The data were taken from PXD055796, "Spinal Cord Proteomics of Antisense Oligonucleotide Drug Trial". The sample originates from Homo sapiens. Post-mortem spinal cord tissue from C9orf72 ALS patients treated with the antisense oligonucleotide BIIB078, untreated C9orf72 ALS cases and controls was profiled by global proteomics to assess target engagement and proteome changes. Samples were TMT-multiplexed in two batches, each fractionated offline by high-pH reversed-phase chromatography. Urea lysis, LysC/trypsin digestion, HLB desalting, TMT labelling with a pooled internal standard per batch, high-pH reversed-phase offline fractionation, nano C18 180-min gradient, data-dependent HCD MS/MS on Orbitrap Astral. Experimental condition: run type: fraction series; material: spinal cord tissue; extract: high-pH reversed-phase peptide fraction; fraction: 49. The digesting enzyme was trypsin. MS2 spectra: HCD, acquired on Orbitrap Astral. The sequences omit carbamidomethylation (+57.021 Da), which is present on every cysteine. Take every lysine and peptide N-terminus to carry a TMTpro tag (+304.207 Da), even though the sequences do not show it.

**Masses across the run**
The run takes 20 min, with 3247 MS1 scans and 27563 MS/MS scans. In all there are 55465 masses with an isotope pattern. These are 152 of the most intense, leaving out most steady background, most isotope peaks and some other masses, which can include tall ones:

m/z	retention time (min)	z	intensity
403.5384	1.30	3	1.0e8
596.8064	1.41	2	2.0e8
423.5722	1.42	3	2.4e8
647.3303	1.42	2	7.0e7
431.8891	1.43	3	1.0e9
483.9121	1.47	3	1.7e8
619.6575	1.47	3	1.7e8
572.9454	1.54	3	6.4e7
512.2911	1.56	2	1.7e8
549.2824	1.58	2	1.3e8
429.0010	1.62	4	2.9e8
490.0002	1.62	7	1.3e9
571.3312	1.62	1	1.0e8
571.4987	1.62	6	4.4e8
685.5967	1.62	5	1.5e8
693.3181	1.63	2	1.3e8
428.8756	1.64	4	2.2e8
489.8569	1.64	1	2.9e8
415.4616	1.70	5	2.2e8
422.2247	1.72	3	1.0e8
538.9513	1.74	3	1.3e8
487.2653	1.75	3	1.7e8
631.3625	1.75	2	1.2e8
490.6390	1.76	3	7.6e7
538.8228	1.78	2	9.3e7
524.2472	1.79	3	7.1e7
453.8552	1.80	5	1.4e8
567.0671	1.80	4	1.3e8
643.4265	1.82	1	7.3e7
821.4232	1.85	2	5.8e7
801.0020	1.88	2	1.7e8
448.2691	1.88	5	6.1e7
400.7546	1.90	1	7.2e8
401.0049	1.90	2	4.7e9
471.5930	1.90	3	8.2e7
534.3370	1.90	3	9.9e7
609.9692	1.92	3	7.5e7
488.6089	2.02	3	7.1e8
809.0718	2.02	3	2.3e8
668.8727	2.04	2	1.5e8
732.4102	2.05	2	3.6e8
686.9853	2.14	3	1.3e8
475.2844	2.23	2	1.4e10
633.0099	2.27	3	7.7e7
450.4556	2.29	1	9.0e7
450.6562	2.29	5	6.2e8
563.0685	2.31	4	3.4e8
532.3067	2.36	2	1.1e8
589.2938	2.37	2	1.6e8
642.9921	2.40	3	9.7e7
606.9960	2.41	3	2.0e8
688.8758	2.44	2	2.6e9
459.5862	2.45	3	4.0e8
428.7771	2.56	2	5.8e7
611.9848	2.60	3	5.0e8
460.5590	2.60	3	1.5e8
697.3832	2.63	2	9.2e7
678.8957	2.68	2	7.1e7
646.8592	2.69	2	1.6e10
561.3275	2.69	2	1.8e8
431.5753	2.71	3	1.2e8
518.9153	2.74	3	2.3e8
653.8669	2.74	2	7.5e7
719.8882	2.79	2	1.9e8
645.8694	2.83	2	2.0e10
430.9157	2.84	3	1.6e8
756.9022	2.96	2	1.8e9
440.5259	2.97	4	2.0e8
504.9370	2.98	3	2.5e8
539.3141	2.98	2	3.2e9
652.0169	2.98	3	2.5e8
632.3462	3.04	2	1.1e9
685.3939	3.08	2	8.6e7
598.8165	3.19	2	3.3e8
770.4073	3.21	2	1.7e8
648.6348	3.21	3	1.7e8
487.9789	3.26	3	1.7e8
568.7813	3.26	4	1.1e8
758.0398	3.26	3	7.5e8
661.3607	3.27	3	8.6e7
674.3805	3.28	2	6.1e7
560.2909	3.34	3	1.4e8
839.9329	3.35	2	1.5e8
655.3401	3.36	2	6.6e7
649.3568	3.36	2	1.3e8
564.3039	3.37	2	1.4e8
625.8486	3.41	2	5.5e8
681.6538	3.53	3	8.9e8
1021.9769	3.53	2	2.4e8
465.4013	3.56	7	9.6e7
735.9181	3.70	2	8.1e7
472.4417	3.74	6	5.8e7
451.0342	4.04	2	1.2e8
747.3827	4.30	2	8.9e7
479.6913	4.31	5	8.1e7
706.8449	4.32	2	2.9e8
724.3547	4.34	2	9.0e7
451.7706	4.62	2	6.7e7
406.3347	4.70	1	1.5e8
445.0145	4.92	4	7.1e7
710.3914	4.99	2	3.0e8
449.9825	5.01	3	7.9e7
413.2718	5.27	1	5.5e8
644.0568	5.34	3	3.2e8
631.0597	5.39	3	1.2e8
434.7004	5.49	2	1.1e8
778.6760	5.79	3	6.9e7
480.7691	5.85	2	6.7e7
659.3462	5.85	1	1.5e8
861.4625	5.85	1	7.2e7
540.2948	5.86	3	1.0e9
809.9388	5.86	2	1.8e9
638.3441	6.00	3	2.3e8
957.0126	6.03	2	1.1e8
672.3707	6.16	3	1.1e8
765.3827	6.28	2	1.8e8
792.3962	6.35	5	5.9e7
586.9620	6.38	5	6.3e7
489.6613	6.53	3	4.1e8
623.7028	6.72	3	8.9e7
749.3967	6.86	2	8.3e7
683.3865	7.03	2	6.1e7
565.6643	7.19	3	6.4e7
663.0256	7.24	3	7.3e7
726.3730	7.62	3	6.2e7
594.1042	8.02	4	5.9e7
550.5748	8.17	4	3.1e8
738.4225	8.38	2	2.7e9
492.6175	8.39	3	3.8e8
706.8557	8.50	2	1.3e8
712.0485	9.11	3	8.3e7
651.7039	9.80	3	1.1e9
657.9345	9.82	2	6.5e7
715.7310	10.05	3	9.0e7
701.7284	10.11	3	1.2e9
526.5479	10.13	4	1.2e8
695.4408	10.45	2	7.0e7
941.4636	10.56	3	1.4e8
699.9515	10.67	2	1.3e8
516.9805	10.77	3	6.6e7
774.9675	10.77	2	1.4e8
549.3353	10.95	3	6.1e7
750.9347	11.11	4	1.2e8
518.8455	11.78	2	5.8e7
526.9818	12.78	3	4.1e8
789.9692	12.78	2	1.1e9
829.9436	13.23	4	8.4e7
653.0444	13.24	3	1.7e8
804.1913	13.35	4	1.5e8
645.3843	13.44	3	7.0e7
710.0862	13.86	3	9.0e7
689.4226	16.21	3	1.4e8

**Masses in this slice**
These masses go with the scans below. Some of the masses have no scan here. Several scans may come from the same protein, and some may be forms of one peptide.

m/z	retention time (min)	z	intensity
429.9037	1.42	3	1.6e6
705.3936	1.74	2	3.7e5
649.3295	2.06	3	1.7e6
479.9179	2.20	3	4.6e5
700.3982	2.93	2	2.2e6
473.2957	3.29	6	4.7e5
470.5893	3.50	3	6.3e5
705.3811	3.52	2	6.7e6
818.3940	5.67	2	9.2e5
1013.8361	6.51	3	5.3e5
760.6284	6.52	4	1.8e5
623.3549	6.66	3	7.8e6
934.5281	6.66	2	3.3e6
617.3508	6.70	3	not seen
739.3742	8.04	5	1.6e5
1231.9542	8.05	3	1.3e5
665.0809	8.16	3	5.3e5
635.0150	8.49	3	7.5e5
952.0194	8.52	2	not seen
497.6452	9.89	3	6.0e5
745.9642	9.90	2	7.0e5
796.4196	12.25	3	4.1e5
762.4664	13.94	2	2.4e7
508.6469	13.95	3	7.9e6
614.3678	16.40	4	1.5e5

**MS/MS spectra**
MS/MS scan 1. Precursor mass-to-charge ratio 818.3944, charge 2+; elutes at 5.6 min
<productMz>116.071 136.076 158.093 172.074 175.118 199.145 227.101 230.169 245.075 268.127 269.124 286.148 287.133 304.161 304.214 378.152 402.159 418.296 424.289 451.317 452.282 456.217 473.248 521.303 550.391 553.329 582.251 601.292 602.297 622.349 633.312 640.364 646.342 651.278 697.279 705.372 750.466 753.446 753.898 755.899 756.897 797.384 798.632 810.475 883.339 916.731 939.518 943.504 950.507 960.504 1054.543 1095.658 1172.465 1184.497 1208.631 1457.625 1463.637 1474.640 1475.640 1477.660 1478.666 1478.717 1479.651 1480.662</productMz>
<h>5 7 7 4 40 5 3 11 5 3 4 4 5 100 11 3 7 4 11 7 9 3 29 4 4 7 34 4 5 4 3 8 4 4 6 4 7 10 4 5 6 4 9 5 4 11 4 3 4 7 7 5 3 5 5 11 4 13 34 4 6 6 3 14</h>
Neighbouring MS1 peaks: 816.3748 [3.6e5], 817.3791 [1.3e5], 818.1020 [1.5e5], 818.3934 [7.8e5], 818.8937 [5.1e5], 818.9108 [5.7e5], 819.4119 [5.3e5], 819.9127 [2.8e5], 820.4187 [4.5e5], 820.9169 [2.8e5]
Plausible peptides:
#1 FTSIGEDYDER, probability 0.99
Protein: Prohibitin 1 (PHB1, P35232)
Assignments:
  175.118 y1
  304.161 y2
  582.251 y4
  697.279 y5
  883.339 y7
  1184.497 y10
  452.282 b1
  553.329 b2
  640.364 b3
  753.446 b4
  810.475 b5
  939.518 b6
  1054.543 b7
  158.093 y1-NH3
  286.148 y2-H2O
  287.133 y2-NH3
  402.159 y3-NH3
  622.349 b3-H2O
  424.289 a1
  245.075 int(ED)
  136.076 immonium Y

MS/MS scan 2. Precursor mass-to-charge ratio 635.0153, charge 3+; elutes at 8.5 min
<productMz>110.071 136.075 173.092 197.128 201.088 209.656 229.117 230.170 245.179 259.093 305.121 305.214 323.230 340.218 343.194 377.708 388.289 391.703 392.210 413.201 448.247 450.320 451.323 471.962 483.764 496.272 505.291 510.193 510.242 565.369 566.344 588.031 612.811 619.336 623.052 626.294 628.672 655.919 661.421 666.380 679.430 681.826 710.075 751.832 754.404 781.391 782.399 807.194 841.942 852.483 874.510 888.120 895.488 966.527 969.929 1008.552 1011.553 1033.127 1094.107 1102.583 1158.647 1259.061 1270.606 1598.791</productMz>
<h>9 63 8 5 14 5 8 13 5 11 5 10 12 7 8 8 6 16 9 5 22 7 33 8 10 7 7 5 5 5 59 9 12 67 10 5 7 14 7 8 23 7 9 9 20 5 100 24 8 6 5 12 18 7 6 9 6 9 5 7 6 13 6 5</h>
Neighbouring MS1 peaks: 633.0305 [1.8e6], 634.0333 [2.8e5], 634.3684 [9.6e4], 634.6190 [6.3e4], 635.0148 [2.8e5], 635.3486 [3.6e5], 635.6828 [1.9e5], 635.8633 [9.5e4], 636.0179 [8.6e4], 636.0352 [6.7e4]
Plausible peptides:
#1 EANYIAEELDK, probability 0.99
Protein: Kinesin-like protein KIF13B (KIF13B, Q9NQT8)
Assignments:
  451.323 y1
  566.344 y2
  679.430 y3
  340.218 y3++
  1008.552 y6
  505.291 b2
  619.336 b3
  782.399 b4
  895.488 b5
  966.527 b6
  661.421 y3-H2O
  496.272 y6-NH3++
  754.404 a4
  173.092 int(AE-CO)
  201.088 int(AE)
  229.117 int(LD)
  259.093 int(EE)
  136.075 immonium Y
  305.214 whole tag

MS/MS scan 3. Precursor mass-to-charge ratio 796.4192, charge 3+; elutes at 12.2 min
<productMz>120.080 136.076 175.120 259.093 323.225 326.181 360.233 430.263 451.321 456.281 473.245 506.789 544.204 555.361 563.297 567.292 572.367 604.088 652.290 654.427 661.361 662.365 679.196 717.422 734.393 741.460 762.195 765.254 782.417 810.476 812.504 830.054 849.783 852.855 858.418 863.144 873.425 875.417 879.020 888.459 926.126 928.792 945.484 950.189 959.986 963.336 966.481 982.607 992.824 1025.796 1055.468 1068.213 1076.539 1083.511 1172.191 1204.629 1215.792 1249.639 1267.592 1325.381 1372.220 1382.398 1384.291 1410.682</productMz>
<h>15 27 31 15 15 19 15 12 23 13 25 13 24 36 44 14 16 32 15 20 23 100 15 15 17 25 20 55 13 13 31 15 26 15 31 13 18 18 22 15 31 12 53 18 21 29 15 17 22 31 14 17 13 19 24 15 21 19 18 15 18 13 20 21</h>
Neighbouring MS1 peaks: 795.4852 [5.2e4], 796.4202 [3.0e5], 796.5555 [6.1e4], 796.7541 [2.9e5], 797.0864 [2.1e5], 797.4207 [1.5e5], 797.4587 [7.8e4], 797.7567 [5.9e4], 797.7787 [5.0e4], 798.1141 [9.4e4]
Plausible peptides:
#1 EEVPEGMEEAAVASVVLPAR, probability 0.99
Protein: Bcl-2-like protein 13 (BCL2L13, Q9BXK5)
Assignments:
  175.120 y1
  555.361 y5
  654.427 y6
  741.460 y7
  812.504 y8
  456.281 y9++
  982.607 y10
  563.297 b2
  662.365 b3
  888.459 b5
  945.484 b6
  1076.539 b7
  326.181 y3-NH3
  544.204 int(PEGME)

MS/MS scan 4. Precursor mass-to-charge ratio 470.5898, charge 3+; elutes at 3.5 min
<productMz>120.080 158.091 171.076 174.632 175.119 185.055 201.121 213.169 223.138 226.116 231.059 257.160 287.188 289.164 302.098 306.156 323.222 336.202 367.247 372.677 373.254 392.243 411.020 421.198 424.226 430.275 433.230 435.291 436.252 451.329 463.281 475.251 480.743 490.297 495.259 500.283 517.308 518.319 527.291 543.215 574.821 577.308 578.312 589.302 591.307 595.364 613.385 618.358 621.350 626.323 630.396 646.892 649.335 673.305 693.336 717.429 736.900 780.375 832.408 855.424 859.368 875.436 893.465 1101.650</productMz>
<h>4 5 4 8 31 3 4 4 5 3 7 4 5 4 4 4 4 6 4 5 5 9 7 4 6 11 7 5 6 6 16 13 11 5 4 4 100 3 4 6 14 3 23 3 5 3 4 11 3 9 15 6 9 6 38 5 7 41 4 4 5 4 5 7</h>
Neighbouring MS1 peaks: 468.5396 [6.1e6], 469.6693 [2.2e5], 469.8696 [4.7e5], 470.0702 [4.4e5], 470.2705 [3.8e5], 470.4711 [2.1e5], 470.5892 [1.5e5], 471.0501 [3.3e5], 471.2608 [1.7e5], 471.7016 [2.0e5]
Plausible peptides:
#1 SADDSLSGVVR, probability 0.99
Protein: Lethal(2) giant larvae protein homolog 1 (LLGL1, Q15334)
Assignments:
  175.119 y1
  373.254 y3
  430.275 y4
  517.308 y5
  630.396 y6
  717.429 y7
  392.243 b1
  463.281 b2
  578.312 b3
  693.336 b4
  780.375 b5
  893.465 b6
  158.091 y1-NH3
  257.160 y2-NH3
  500.283 y5-NH3
  875.436 b6-H2O
  435.291 a2
  201.121 int(SL)
  231.059 int(DD)
  302.098 int(ADD)

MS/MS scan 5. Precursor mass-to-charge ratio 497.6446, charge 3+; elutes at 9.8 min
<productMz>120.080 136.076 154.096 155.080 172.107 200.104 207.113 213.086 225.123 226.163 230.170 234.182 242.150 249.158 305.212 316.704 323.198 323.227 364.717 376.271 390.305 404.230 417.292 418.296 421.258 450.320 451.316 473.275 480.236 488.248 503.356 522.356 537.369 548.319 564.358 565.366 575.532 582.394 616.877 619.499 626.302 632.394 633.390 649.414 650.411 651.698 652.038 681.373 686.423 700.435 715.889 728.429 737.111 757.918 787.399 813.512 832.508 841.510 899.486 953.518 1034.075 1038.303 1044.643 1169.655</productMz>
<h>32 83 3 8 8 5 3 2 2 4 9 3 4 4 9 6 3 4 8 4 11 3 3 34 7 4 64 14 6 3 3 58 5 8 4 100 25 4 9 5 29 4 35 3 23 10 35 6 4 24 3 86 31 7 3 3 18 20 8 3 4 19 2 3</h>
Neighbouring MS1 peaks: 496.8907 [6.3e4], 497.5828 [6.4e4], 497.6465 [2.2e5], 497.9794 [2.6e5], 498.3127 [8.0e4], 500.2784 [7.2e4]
Plausible peptides:
#1 IFYLQAK, probability 0.98
Protein: Urea transporter 1 (SLC14A1, Q13336)
Assignments:
  451.316 y1
  226.163 y1++
  522.356 y2
  650.411 y3
  418.296 b1
  565.366 b2
  728.429 b3
  841.510 b4
  633.390 y3-NH3
  390.305 a1
  537.369 a2
  700.435 a3
  813.512 a4
  172.107 int(QA-CO)
  200.104 int(QA)
  242.150 int(LQ)
  120.080 immonium F
  136.076 immonium Y
  305.212 whole tag

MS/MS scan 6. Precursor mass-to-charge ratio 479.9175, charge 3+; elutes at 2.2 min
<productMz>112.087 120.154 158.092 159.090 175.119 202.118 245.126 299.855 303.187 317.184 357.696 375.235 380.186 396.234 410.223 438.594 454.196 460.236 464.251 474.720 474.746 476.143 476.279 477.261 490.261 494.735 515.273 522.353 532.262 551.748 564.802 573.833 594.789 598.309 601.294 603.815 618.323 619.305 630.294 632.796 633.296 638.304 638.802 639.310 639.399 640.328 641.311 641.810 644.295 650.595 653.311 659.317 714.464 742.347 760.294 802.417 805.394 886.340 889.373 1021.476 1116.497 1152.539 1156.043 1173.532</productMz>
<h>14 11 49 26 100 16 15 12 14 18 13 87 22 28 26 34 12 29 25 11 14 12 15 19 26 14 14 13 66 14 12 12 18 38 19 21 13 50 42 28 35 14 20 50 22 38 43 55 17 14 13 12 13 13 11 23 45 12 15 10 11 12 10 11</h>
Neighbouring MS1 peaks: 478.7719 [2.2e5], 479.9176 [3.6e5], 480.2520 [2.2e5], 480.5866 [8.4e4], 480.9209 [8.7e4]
Plausible peptides:
#1 GDRWEDLSR, probability 0.99
Protein: Translation initiation factor eIF2B subunit gamma (EIF2B3, Q9NR50)
Assignments:
  175.119 y1
  375.235 y3
  490.261 y4
  619.305 y5
  477.261 b2
  317.184 b3++
  410.223 b4++
  474.746 b5++
  532.262 b6++
  158.092 y1-NH3
  245.126 y2-NH3
  601.294 y5-H2O
  802.417 b4-NH3
  112.087 immonium R-NH3
  159.090 immonium W

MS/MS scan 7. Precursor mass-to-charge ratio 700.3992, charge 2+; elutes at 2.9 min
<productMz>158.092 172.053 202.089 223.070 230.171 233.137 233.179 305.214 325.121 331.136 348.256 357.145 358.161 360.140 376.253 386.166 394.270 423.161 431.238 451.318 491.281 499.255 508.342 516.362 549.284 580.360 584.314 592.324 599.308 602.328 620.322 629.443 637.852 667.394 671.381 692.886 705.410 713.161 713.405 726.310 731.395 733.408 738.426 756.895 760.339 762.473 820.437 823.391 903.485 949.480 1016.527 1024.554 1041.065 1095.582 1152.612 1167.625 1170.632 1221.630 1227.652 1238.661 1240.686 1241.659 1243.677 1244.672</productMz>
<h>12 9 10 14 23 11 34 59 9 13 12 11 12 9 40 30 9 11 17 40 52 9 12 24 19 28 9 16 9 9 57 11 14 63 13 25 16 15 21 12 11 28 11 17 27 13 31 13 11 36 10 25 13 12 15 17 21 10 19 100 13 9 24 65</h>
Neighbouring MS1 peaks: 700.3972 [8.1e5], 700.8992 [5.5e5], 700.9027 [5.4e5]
Plausible peptides:
#1 ADELSEK, probability 0.99
Protein: Caveolin-1 (CAV1, Q03135)
Assignments:
  451.318 y1
  580.360 y2
  667.394 y3
  1024.554 y6
  376.253 b1
  491.281 b2
  620.322 b3
  733.408 b4
  820.437 b5
  949.480 b6
  762.473 y4-H2O
  348.256 a1
  592.324 a3
  705.410 a4
  358.161 int(DEL)
  305.214 whole tag

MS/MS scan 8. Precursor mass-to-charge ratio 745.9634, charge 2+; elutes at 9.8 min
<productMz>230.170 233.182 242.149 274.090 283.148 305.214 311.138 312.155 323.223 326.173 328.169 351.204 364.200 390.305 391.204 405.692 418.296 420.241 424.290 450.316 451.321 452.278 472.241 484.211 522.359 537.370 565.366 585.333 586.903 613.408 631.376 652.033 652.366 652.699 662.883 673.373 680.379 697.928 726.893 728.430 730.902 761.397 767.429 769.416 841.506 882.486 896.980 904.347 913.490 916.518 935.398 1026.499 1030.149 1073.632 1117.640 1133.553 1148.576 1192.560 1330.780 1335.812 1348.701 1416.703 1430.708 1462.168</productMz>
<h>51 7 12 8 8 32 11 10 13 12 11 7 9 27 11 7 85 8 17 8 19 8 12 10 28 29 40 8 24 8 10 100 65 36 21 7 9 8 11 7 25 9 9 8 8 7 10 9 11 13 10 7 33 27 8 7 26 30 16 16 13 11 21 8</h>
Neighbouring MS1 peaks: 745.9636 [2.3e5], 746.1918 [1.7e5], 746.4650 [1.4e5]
The same neutral mass as scan 5, in a different charge state and at about the same time. Recurring here: scan 5's b1, b2, b3, b4, y1 and y2.
Plausible peptides:
#1 IFYLQAK, probability 0.99
Protein: Urea transporter 1 (SLC14A1, Q13336)
Assignments:
  451.321 y1
  522.359 y2
  1073.632 y6
  418.296 b1
  565.366 b2
  728.430 b3
  841.506 b4
  390.305 a1
  537.370 a2
  305.214 whole tag

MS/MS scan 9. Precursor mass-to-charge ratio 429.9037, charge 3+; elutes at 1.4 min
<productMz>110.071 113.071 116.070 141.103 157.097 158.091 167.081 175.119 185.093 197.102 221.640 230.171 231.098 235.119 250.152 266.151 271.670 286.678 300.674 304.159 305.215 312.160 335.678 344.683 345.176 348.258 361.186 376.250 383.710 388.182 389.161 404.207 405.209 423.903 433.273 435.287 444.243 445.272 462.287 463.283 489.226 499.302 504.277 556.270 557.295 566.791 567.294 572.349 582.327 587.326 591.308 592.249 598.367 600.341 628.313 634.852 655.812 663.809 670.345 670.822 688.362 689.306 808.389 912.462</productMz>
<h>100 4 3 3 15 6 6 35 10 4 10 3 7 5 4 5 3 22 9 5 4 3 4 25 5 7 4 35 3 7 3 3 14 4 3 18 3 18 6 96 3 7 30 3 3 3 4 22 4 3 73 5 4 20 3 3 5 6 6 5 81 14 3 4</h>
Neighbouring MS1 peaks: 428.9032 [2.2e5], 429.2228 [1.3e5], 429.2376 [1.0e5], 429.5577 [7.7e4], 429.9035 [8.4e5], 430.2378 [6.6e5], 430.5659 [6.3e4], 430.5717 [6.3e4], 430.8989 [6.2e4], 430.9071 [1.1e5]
Plausible peptides:
#1 ASHPSVTER, probability 0.99
Protein: Mannosyl-oligosaccharide glucosidase (MOGS, Q13724)
Assignments:
  175.119 y1
  304.159 y2
  405.209 y3
  504.277 y4
  591.308 y5
  688.362 y6
  344.683 y6++
  376.250 b1
  463.283 b2
  600.341 b3
  300.674 b3++
  557.295 b8++
  158.091 y1-NH3
  388.182 y3-NH3
  670.345 y6-H2O
  335.678 y6-H2O++
  808.389 y7-NH3
  404.207 y7-H2O++
  445.272 b2-H2O
  582.327 b3-H2O
  383.710 b5-H2O++
  348.258 a1
  435.287 a2
  572.349 a3
  423.903 precursor-H2O+++
  157.097 int(PS-CO)
  167.081 int(PS-H2O)
  185.093 int(PS)
  231.098 int(TE)
  235.119 int(HP)
  110.071 immonium H
  305.215 whole tag

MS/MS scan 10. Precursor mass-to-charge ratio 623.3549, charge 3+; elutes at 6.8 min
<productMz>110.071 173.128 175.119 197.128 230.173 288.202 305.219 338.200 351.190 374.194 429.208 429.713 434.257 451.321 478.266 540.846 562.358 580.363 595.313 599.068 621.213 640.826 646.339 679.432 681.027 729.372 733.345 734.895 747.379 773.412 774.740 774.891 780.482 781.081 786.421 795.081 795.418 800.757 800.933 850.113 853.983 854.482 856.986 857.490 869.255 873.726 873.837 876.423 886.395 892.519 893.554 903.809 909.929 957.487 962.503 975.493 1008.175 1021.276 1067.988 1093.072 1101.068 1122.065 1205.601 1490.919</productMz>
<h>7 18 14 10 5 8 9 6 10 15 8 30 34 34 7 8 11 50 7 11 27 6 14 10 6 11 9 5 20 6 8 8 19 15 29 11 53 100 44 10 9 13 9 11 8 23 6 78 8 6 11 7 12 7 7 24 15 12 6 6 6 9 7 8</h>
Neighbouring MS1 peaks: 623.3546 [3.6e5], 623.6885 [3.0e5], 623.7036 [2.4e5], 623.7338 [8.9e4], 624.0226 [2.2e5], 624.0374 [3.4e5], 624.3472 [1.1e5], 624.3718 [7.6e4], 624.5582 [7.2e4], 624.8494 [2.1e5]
Plausible peptides:
#1 EPDTEVITVEK, probability 0.99
Protein: Bcl-2-like protein 13 (BCL2L13, Q9BXK5)
Assignments:
  451.321 y1
  580.363 y2
  679.432 y3
  780.482 y4
  893.554 y5
  434.257 b1
  646.339 b3
  747.379 b4
  876.423 b5
  975.493 b6
  562.358 y2-H2O
  729.372 b4-H2O
  957.487 b6-H2O

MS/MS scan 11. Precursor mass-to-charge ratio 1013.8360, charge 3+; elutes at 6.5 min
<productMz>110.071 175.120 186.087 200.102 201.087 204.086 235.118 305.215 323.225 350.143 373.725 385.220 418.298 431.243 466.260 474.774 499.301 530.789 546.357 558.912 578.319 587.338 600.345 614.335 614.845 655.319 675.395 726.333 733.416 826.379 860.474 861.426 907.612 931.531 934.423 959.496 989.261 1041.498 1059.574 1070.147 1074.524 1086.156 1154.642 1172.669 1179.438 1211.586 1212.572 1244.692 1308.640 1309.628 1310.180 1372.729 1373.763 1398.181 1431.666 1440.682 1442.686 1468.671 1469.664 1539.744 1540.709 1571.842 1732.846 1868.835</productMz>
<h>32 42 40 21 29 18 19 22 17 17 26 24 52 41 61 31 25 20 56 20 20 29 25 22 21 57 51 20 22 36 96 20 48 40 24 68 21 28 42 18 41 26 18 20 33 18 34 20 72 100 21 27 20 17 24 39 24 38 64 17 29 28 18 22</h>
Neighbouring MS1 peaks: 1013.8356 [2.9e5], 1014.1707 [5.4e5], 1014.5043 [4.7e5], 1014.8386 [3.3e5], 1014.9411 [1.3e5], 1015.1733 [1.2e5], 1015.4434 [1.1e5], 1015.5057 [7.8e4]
Plausible peptides:
#1 LQEANAQLAEQACPHDVEMTPVQR, probability 0.99
Protein: Lethal(2) giant larvae protein homolog 1 (LLGL1, Q15334)
Assignments:
  175.120 y1
  499.301 y4
  600.345 y5
  959.496 y8
  1074.524 y9
  1211.586 y10
  1308.640 y11
  1468.671 y12
  934.423 y16++
  418.298 b1
  546.357 b2
  675.395 b3
  860.474 b5
  931.531 b6
  1059.574 b7
  1172.669 b8
  1372.729 b10
  1571.842 b12
  385.220 y3-NH3
  726.333 y12-NH3++
  1154.642 b8-H2O
  186.087 int(AN)
  200.102 int(AQ)
  201.087 int(EA)
  235.118 int(PH)
  350.143 int(PHD)
  110.071 immonium H
  305.215 whole tag
  1469.664 y12 iso1

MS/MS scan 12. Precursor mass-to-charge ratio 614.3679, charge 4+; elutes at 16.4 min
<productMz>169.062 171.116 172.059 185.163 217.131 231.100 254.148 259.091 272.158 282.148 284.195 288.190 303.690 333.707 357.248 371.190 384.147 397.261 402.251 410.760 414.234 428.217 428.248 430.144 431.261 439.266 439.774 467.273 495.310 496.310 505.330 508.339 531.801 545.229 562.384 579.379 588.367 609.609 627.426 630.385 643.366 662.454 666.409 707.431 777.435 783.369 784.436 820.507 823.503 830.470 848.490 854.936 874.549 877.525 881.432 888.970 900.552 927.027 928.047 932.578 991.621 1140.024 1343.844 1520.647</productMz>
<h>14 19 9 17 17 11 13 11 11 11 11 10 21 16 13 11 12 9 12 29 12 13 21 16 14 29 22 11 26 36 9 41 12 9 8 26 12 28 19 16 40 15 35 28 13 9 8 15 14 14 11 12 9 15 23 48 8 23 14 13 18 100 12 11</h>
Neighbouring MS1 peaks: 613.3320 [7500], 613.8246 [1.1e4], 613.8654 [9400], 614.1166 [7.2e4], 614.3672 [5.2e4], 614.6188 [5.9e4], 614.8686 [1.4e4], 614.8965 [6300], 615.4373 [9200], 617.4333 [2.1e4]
Plausible peptides:
#1 SLTTLGLVISALADQSAGK with an M+1 precursor, probability 0.90
Protein: Kinesin-like protein KIF13B (KIF13B, Q9NQT8)
Assignments:
  508.339 y2
  579.379 y3
  666.409 y4
  333.707 y4++
  505.330 b2
  707.431 b4
  820.507 b5
  877.525 b6
  777.435 y5-NH3
  588.367 b3-H2O
  609.609 precursor-H2O++++
  254.148 int(TLG-H2O)
  272.158 int(TLG)
  284.195 int(LGL)
  371.190 int(ALAD)

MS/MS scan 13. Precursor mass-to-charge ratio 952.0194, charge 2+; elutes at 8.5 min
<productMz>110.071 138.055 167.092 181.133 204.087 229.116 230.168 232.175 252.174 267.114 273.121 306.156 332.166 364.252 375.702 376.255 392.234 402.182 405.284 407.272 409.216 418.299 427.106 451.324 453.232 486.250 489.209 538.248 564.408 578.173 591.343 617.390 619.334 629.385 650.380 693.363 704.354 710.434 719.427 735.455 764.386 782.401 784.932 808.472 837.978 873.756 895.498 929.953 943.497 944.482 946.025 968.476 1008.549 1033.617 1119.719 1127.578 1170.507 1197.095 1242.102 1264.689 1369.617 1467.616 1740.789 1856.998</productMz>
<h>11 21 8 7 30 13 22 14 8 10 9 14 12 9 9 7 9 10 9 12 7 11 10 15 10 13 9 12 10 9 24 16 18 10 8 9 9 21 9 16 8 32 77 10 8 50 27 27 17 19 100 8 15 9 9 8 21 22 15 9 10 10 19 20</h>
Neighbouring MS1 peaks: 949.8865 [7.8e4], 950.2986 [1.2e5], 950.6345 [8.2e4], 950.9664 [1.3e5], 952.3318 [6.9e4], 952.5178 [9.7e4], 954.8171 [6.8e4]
Same neutral mass as scan 2, in a different charge state and at about the same time. Shared peaks include scan 2's b3, b4, b5, y1 and y6.
Plausible peptides:
#1 EANYIAEELDK, probability 0.99
Protein: Kinesin-like protein KIF13B (KIF13B, Q9NQT8)
Assignments:
  451.324 y1
  808.472 y4
  1008.549 y6
  619.334 b3
  782.401 b4
  895.498 b5
  764.386 b4-H2O
  591.343 a3
  943.497 precursor-NH3++

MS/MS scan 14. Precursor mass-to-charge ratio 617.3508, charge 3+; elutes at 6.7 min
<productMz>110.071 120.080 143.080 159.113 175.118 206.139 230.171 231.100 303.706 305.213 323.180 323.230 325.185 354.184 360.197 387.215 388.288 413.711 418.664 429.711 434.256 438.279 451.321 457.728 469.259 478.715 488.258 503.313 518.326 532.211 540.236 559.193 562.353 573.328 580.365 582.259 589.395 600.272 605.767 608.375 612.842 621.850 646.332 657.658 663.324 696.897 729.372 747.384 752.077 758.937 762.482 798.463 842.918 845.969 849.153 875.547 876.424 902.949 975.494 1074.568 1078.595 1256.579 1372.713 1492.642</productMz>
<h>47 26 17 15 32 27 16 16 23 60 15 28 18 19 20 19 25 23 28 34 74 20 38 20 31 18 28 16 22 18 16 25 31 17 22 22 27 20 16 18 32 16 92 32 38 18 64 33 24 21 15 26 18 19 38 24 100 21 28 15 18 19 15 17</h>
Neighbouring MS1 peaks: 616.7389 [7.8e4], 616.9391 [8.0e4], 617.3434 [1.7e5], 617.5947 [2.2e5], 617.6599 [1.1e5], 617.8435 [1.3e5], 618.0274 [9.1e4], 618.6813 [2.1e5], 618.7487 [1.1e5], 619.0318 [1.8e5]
Compared with scan 10, this peptide measures about 18.01 Da lighter. Shared peaks include scan 10's b1, b3, b4, b5, b6, y1 and y2. Shifted by that mass: scan 10's y5 to 875.547.
Plausible peptides:
#1 EPDTEVIT(-18.01)VEK, probability 0.85
Protein: Bcl-2-like protein 13 (BCL2L13, Q9BXK5)
Assignments:
  451.321 y1
  580.365 y2
  875.547 y5
  438.279 y5++
  434.256 b1
  646.332 b3
  747.384 b4
  876.424 b5
  975.494 b6
  562.353 y2-H2O
  729.372 b4-H2O
  503.313 a2
  305.213 whole tag

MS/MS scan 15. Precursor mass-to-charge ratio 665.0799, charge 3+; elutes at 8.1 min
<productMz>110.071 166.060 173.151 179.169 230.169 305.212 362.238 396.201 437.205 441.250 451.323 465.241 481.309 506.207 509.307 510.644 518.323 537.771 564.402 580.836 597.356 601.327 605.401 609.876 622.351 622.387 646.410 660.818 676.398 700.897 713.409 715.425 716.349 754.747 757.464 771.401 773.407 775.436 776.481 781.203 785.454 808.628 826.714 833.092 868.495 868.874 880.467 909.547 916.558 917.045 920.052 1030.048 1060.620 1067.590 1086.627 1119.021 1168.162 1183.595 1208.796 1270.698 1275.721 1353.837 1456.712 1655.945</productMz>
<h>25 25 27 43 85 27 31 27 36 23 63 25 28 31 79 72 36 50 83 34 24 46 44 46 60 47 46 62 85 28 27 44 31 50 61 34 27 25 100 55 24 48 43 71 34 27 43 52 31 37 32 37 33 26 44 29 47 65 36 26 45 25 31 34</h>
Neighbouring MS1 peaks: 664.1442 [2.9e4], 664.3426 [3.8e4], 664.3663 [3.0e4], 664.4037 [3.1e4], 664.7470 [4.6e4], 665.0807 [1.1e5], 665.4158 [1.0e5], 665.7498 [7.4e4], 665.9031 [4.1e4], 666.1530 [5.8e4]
Plausible peptides:
#1 GFIYKPDLK, probability 0.99
Protein: Fibrillin-1 (FBN1, P35555)
Assignments:
  451.323 y1
  564.402 y2
  776.481 y4
  1208.796 y5
  362.238 b1
  509.307 b2
  622.387 b3
  785.454 b4
  715.425 b7++
  1353.837 y6-H2O
  481.309 a2
  757.464 a4

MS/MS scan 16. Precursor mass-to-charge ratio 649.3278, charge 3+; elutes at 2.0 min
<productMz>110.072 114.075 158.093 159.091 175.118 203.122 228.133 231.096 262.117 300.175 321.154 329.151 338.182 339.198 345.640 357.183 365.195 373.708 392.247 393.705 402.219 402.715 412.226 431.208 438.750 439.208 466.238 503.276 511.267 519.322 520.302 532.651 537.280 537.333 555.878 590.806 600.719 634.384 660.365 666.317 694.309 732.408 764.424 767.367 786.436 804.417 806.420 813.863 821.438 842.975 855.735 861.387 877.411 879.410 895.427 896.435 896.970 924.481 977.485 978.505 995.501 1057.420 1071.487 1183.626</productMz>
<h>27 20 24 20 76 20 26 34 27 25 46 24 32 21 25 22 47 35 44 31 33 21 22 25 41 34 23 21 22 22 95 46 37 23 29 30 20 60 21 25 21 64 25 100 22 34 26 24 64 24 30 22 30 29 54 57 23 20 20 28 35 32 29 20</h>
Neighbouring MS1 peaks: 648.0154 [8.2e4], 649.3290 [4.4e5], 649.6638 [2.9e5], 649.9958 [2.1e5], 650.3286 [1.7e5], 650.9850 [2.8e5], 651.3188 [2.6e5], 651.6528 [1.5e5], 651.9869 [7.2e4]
Plausible peptides:
#1 SQR(+0.98)SGMVQTEAQYR, probability 0.90
Protein: Tyrosine-protein phosphatase non-receptor type 11 (PTPN11, Q06124)
Assignments:
  175.118 y1
  338.182 y2
  466.238 y3
  537.280 y4
  666.317 y5
  767.367 y6
  895.427 y7
  392.247 b1
  520.302 b2
  339.198 b3++
  764.424 b4
  821.438 b5
  158.093 y1-NH3
  321.154 y2-NH3
  877.411 y7-H2O
  439.208 y7-H2O++
  977.485 y8-NH3
  503.276 b2-NH3
  660.365 b3-NH3
  373.708 b4-H2O++
  804.417 b5-NH3
  402.219 b5-H2O++
  402.715 b5-NH3++
  228.133 int(VQ)
  231.096 int(TE)
  896.435 y7 iso1

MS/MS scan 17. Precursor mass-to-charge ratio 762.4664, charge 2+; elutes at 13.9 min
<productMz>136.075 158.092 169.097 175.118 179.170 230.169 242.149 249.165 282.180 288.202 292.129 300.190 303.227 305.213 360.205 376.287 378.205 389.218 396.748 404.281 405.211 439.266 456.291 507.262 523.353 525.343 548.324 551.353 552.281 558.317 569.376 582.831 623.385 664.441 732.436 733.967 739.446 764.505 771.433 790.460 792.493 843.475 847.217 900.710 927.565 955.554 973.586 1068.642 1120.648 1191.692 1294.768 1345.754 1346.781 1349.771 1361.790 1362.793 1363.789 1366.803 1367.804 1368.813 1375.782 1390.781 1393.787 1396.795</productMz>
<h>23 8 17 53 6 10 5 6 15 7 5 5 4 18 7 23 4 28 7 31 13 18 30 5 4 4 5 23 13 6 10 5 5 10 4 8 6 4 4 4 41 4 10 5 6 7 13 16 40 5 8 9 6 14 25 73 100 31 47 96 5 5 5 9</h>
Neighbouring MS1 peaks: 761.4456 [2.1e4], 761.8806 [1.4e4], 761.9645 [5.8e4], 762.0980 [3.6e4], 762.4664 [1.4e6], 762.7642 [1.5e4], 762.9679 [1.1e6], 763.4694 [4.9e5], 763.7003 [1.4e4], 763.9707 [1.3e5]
Plausible peptides:
#1 VFLQYLPAIR, probability 0.99
Protein: Guanine nucleotide-binding protein subunit alpha-13 (GNA13, Q14344)
Assignments:
  175.118 y1
  288.202 y2
  456.291 y4
  569.376 y5
  732.436 y6
  973.586 y8
  1120.648 y9
  404.281 b1
  551.353 b2
  664.441 b3
  792.493 b4
  955.554 b5
  1068.642 b6
  158.092 y1-NH3
  439.266 y4-NH3
  843.475 y7-NH3
  376.287 a1
  523.353 a2
  927.565 a5
  282.180 int(LPA)
  389.218 int(FLQ)
  405.211 int(LQY)
  552.281 int(FLQY)
  136.075 immonium Y
  305.213 whole tag

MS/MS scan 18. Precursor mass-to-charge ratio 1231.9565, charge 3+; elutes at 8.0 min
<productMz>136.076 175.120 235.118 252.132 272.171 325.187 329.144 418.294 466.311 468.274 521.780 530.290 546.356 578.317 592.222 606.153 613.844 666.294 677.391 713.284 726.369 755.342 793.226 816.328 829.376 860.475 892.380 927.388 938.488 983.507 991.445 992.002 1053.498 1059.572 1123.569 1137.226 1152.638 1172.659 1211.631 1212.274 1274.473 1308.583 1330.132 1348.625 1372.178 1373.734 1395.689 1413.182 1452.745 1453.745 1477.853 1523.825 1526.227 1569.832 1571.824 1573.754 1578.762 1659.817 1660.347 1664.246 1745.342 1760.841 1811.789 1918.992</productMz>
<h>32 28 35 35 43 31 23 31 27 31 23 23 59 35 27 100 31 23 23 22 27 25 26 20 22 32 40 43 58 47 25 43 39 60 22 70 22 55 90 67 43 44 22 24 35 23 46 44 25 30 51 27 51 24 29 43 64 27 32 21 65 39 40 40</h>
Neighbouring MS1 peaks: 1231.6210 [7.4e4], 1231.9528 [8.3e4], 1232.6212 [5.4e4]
Plausible peptides:
#1 LQEANAQLAEQACPHDVEMTPVQ(+0.98)RRIEPR with an M+2 precursor, probability 0.60
#2 LQEANAQLAEQ(+0.98)ACPHDVEMTPVQRRIEPR with an M+2 precursor, probability 0.15
#3 LQEANAQLAEQACPHDVEMTPVQRRIEPR with an M+3 precursor, probability 0.10
Protein: Lethal(2) giant larvae protein homolog 1 (LLGL1, Q15334)
Assignments (top candidate):
  175.120 y1
  272.171 y2
  1573.754 y27++
  418.294 b1
  546.356 b2
  860.475 b5
  1059.572 b7
  1172.659 b8
  1571.824 b12
  983.507 b15++
  1372.178 y23-H2O++

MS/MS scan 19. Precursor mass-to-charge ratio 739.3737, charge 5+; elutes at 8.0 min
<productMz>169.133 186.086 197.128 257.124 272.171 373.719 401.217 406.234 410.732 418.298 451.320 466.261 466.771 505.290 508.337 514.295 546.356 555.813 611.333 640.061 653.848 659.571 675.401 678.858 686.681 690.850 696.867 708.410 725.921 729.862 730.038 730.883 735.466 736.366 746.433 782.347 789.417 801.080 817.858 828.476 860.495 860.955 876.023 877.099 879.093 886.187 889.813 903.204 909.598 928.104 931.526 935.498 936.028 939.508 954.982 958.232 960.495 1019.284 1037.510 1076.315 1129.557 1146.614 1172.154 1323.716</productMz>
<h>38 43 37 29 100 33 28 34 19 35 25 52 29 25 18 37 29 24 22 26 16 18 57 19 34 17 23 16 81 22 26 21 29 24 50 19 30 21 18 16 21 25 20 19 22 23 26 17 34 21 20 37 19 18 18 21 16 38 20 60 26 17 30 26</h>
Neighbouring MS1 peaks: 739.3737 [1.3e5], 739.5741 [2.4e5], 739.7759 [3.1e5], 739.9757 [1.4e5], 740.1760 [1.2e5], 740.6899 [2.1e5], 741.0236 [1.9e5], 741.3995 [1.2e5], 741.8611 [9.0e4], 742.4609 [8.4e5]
Plausible peptides:
#1 LQEANAQLAEQACPHDVEMTPVQ(+0.98)RRIEPR with an M+1 precursor, probability 0.25
#2 LQEANAQLAEQ(+0.98)ACPHDVEMTPVQRRIEPR with an M+1 precursor, probability 0.25
#3 LQEANAQ(+0.98)LAEQACPHDVEMTPVQRRIEPR with an M+1 precursor, probability 0.20
#4 LQEANAQLAEQACPHDVEMTPVQRRIEPR with an M+2 precursor, probability 0.20
Protein: Lethal(2) giant larvae protein homolog 1 (LLGL1, Q15334)
Assignments (top candidate):
  272.171 y2
  401.217 y3
  514.295 y4
  418.298 b1
  546.356 b2
  675.401 b3
  746.433 b4
  860.495 b5
  931.526 b6
  257.124 int(ANA)

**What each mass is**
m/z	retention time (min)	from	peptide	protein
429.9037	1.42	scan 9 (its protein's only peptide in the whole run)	ASHPSVTER	MOGS (rests on one peptide)
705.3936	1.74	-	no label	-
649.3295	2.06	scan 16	SQR(+0.98)SGMVQTEAQYR	PTPN11
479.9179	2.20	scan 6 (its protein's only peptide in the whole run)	GDRWEDLSR	EIF2B3 (rests on one peptide)
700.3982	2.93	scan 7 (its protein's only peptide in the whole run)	ADELSEK	CAV1 (rests on one peptide)
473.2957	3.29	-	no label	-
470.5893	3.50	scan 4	SADDSLSGVVR	LLGL1
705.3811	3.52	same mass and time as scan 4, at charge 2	SADDSLSGVVR	LLGL1
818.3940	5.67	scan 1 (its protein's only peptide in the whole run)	FTSIGEDYDER	PHB1 (rests on one peptide)
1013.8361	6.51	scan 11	LQEANAQLAEQACPHDVEMTPVQR	LLGL1
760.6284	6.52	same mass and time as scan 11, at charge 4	LQEANAQLAEQACPHDVEMTPVQR	LLGL1
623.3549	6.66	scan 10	EPDTEVITVEK	BCL2L13
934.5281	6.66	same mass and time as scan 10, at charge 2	EPDTEVITVEK	BCL2L13
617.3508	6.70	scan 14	EPDTEVIT(-18.01)VEK	BCL2L13
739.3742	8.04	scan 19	LQEANAQLAEQACPHDVEMTPVQ(+0.98)RRIEPR with an M+1 precursor (uncertain)	LLGL1
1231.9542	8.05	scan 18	LQEANAQLAEQACPHDVEMTPVQ(+0.98)RRIEPR with an M+2 precursor (uncertain)	LLGL1
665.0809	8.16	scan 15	GFIYKPDLK	FBN1
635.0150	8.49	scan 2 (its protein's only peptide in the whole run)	EANYIAEELDK	KIF13B (rests on one peptide)
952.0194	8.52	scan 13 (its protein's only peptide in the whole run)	EANYIAEELDK	KIF13B (rests on one peptide)
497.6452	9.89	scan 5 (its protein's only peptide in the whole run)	IFYLQAK	SLC14A1 (rests on one peptide)
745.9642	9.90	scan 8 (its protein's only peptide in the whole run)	IFYLQAK	SLC14A1 (rests on one peptide)
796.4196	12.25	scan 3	EEVPEGMEEAAVASVVLPAR	BCL2L13
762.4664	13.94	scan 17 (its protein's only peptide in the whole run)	VFLQYLPAIR	GNA13 (rests on one peptide)
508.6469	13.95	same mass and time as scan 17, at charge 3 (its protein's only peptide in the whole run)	VFLQYLPAIR	GNA13 (rests on one peptide)
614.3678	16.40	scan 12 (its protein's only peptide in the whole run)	SLTTLGLVISALADQSAGK with an M+1 precursor	KIF13B (rests on one peptide)

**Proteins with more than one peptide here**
- Scans 2, 12 and 13: 2 peptides of Kinesin-like protein KIF13B (KIF13B, Q9NQT8). These scans cover residues 279-297 and 699-709 of its 1826 residues.
- Scans 3, 10 and 14: 2 peptides of Bcl-2-like protein 13 (BCL2L13, Q9BXK5). These scans cover residues 313-332 and 359-369 of its 485 residues.
- Scans 4, 11, 18 and 19: 3 peptides of Lethal(2) giant larvae protein homolog 1 (LLGL1, Q15334). These scans cover residues 685-724 of its 1064 residues.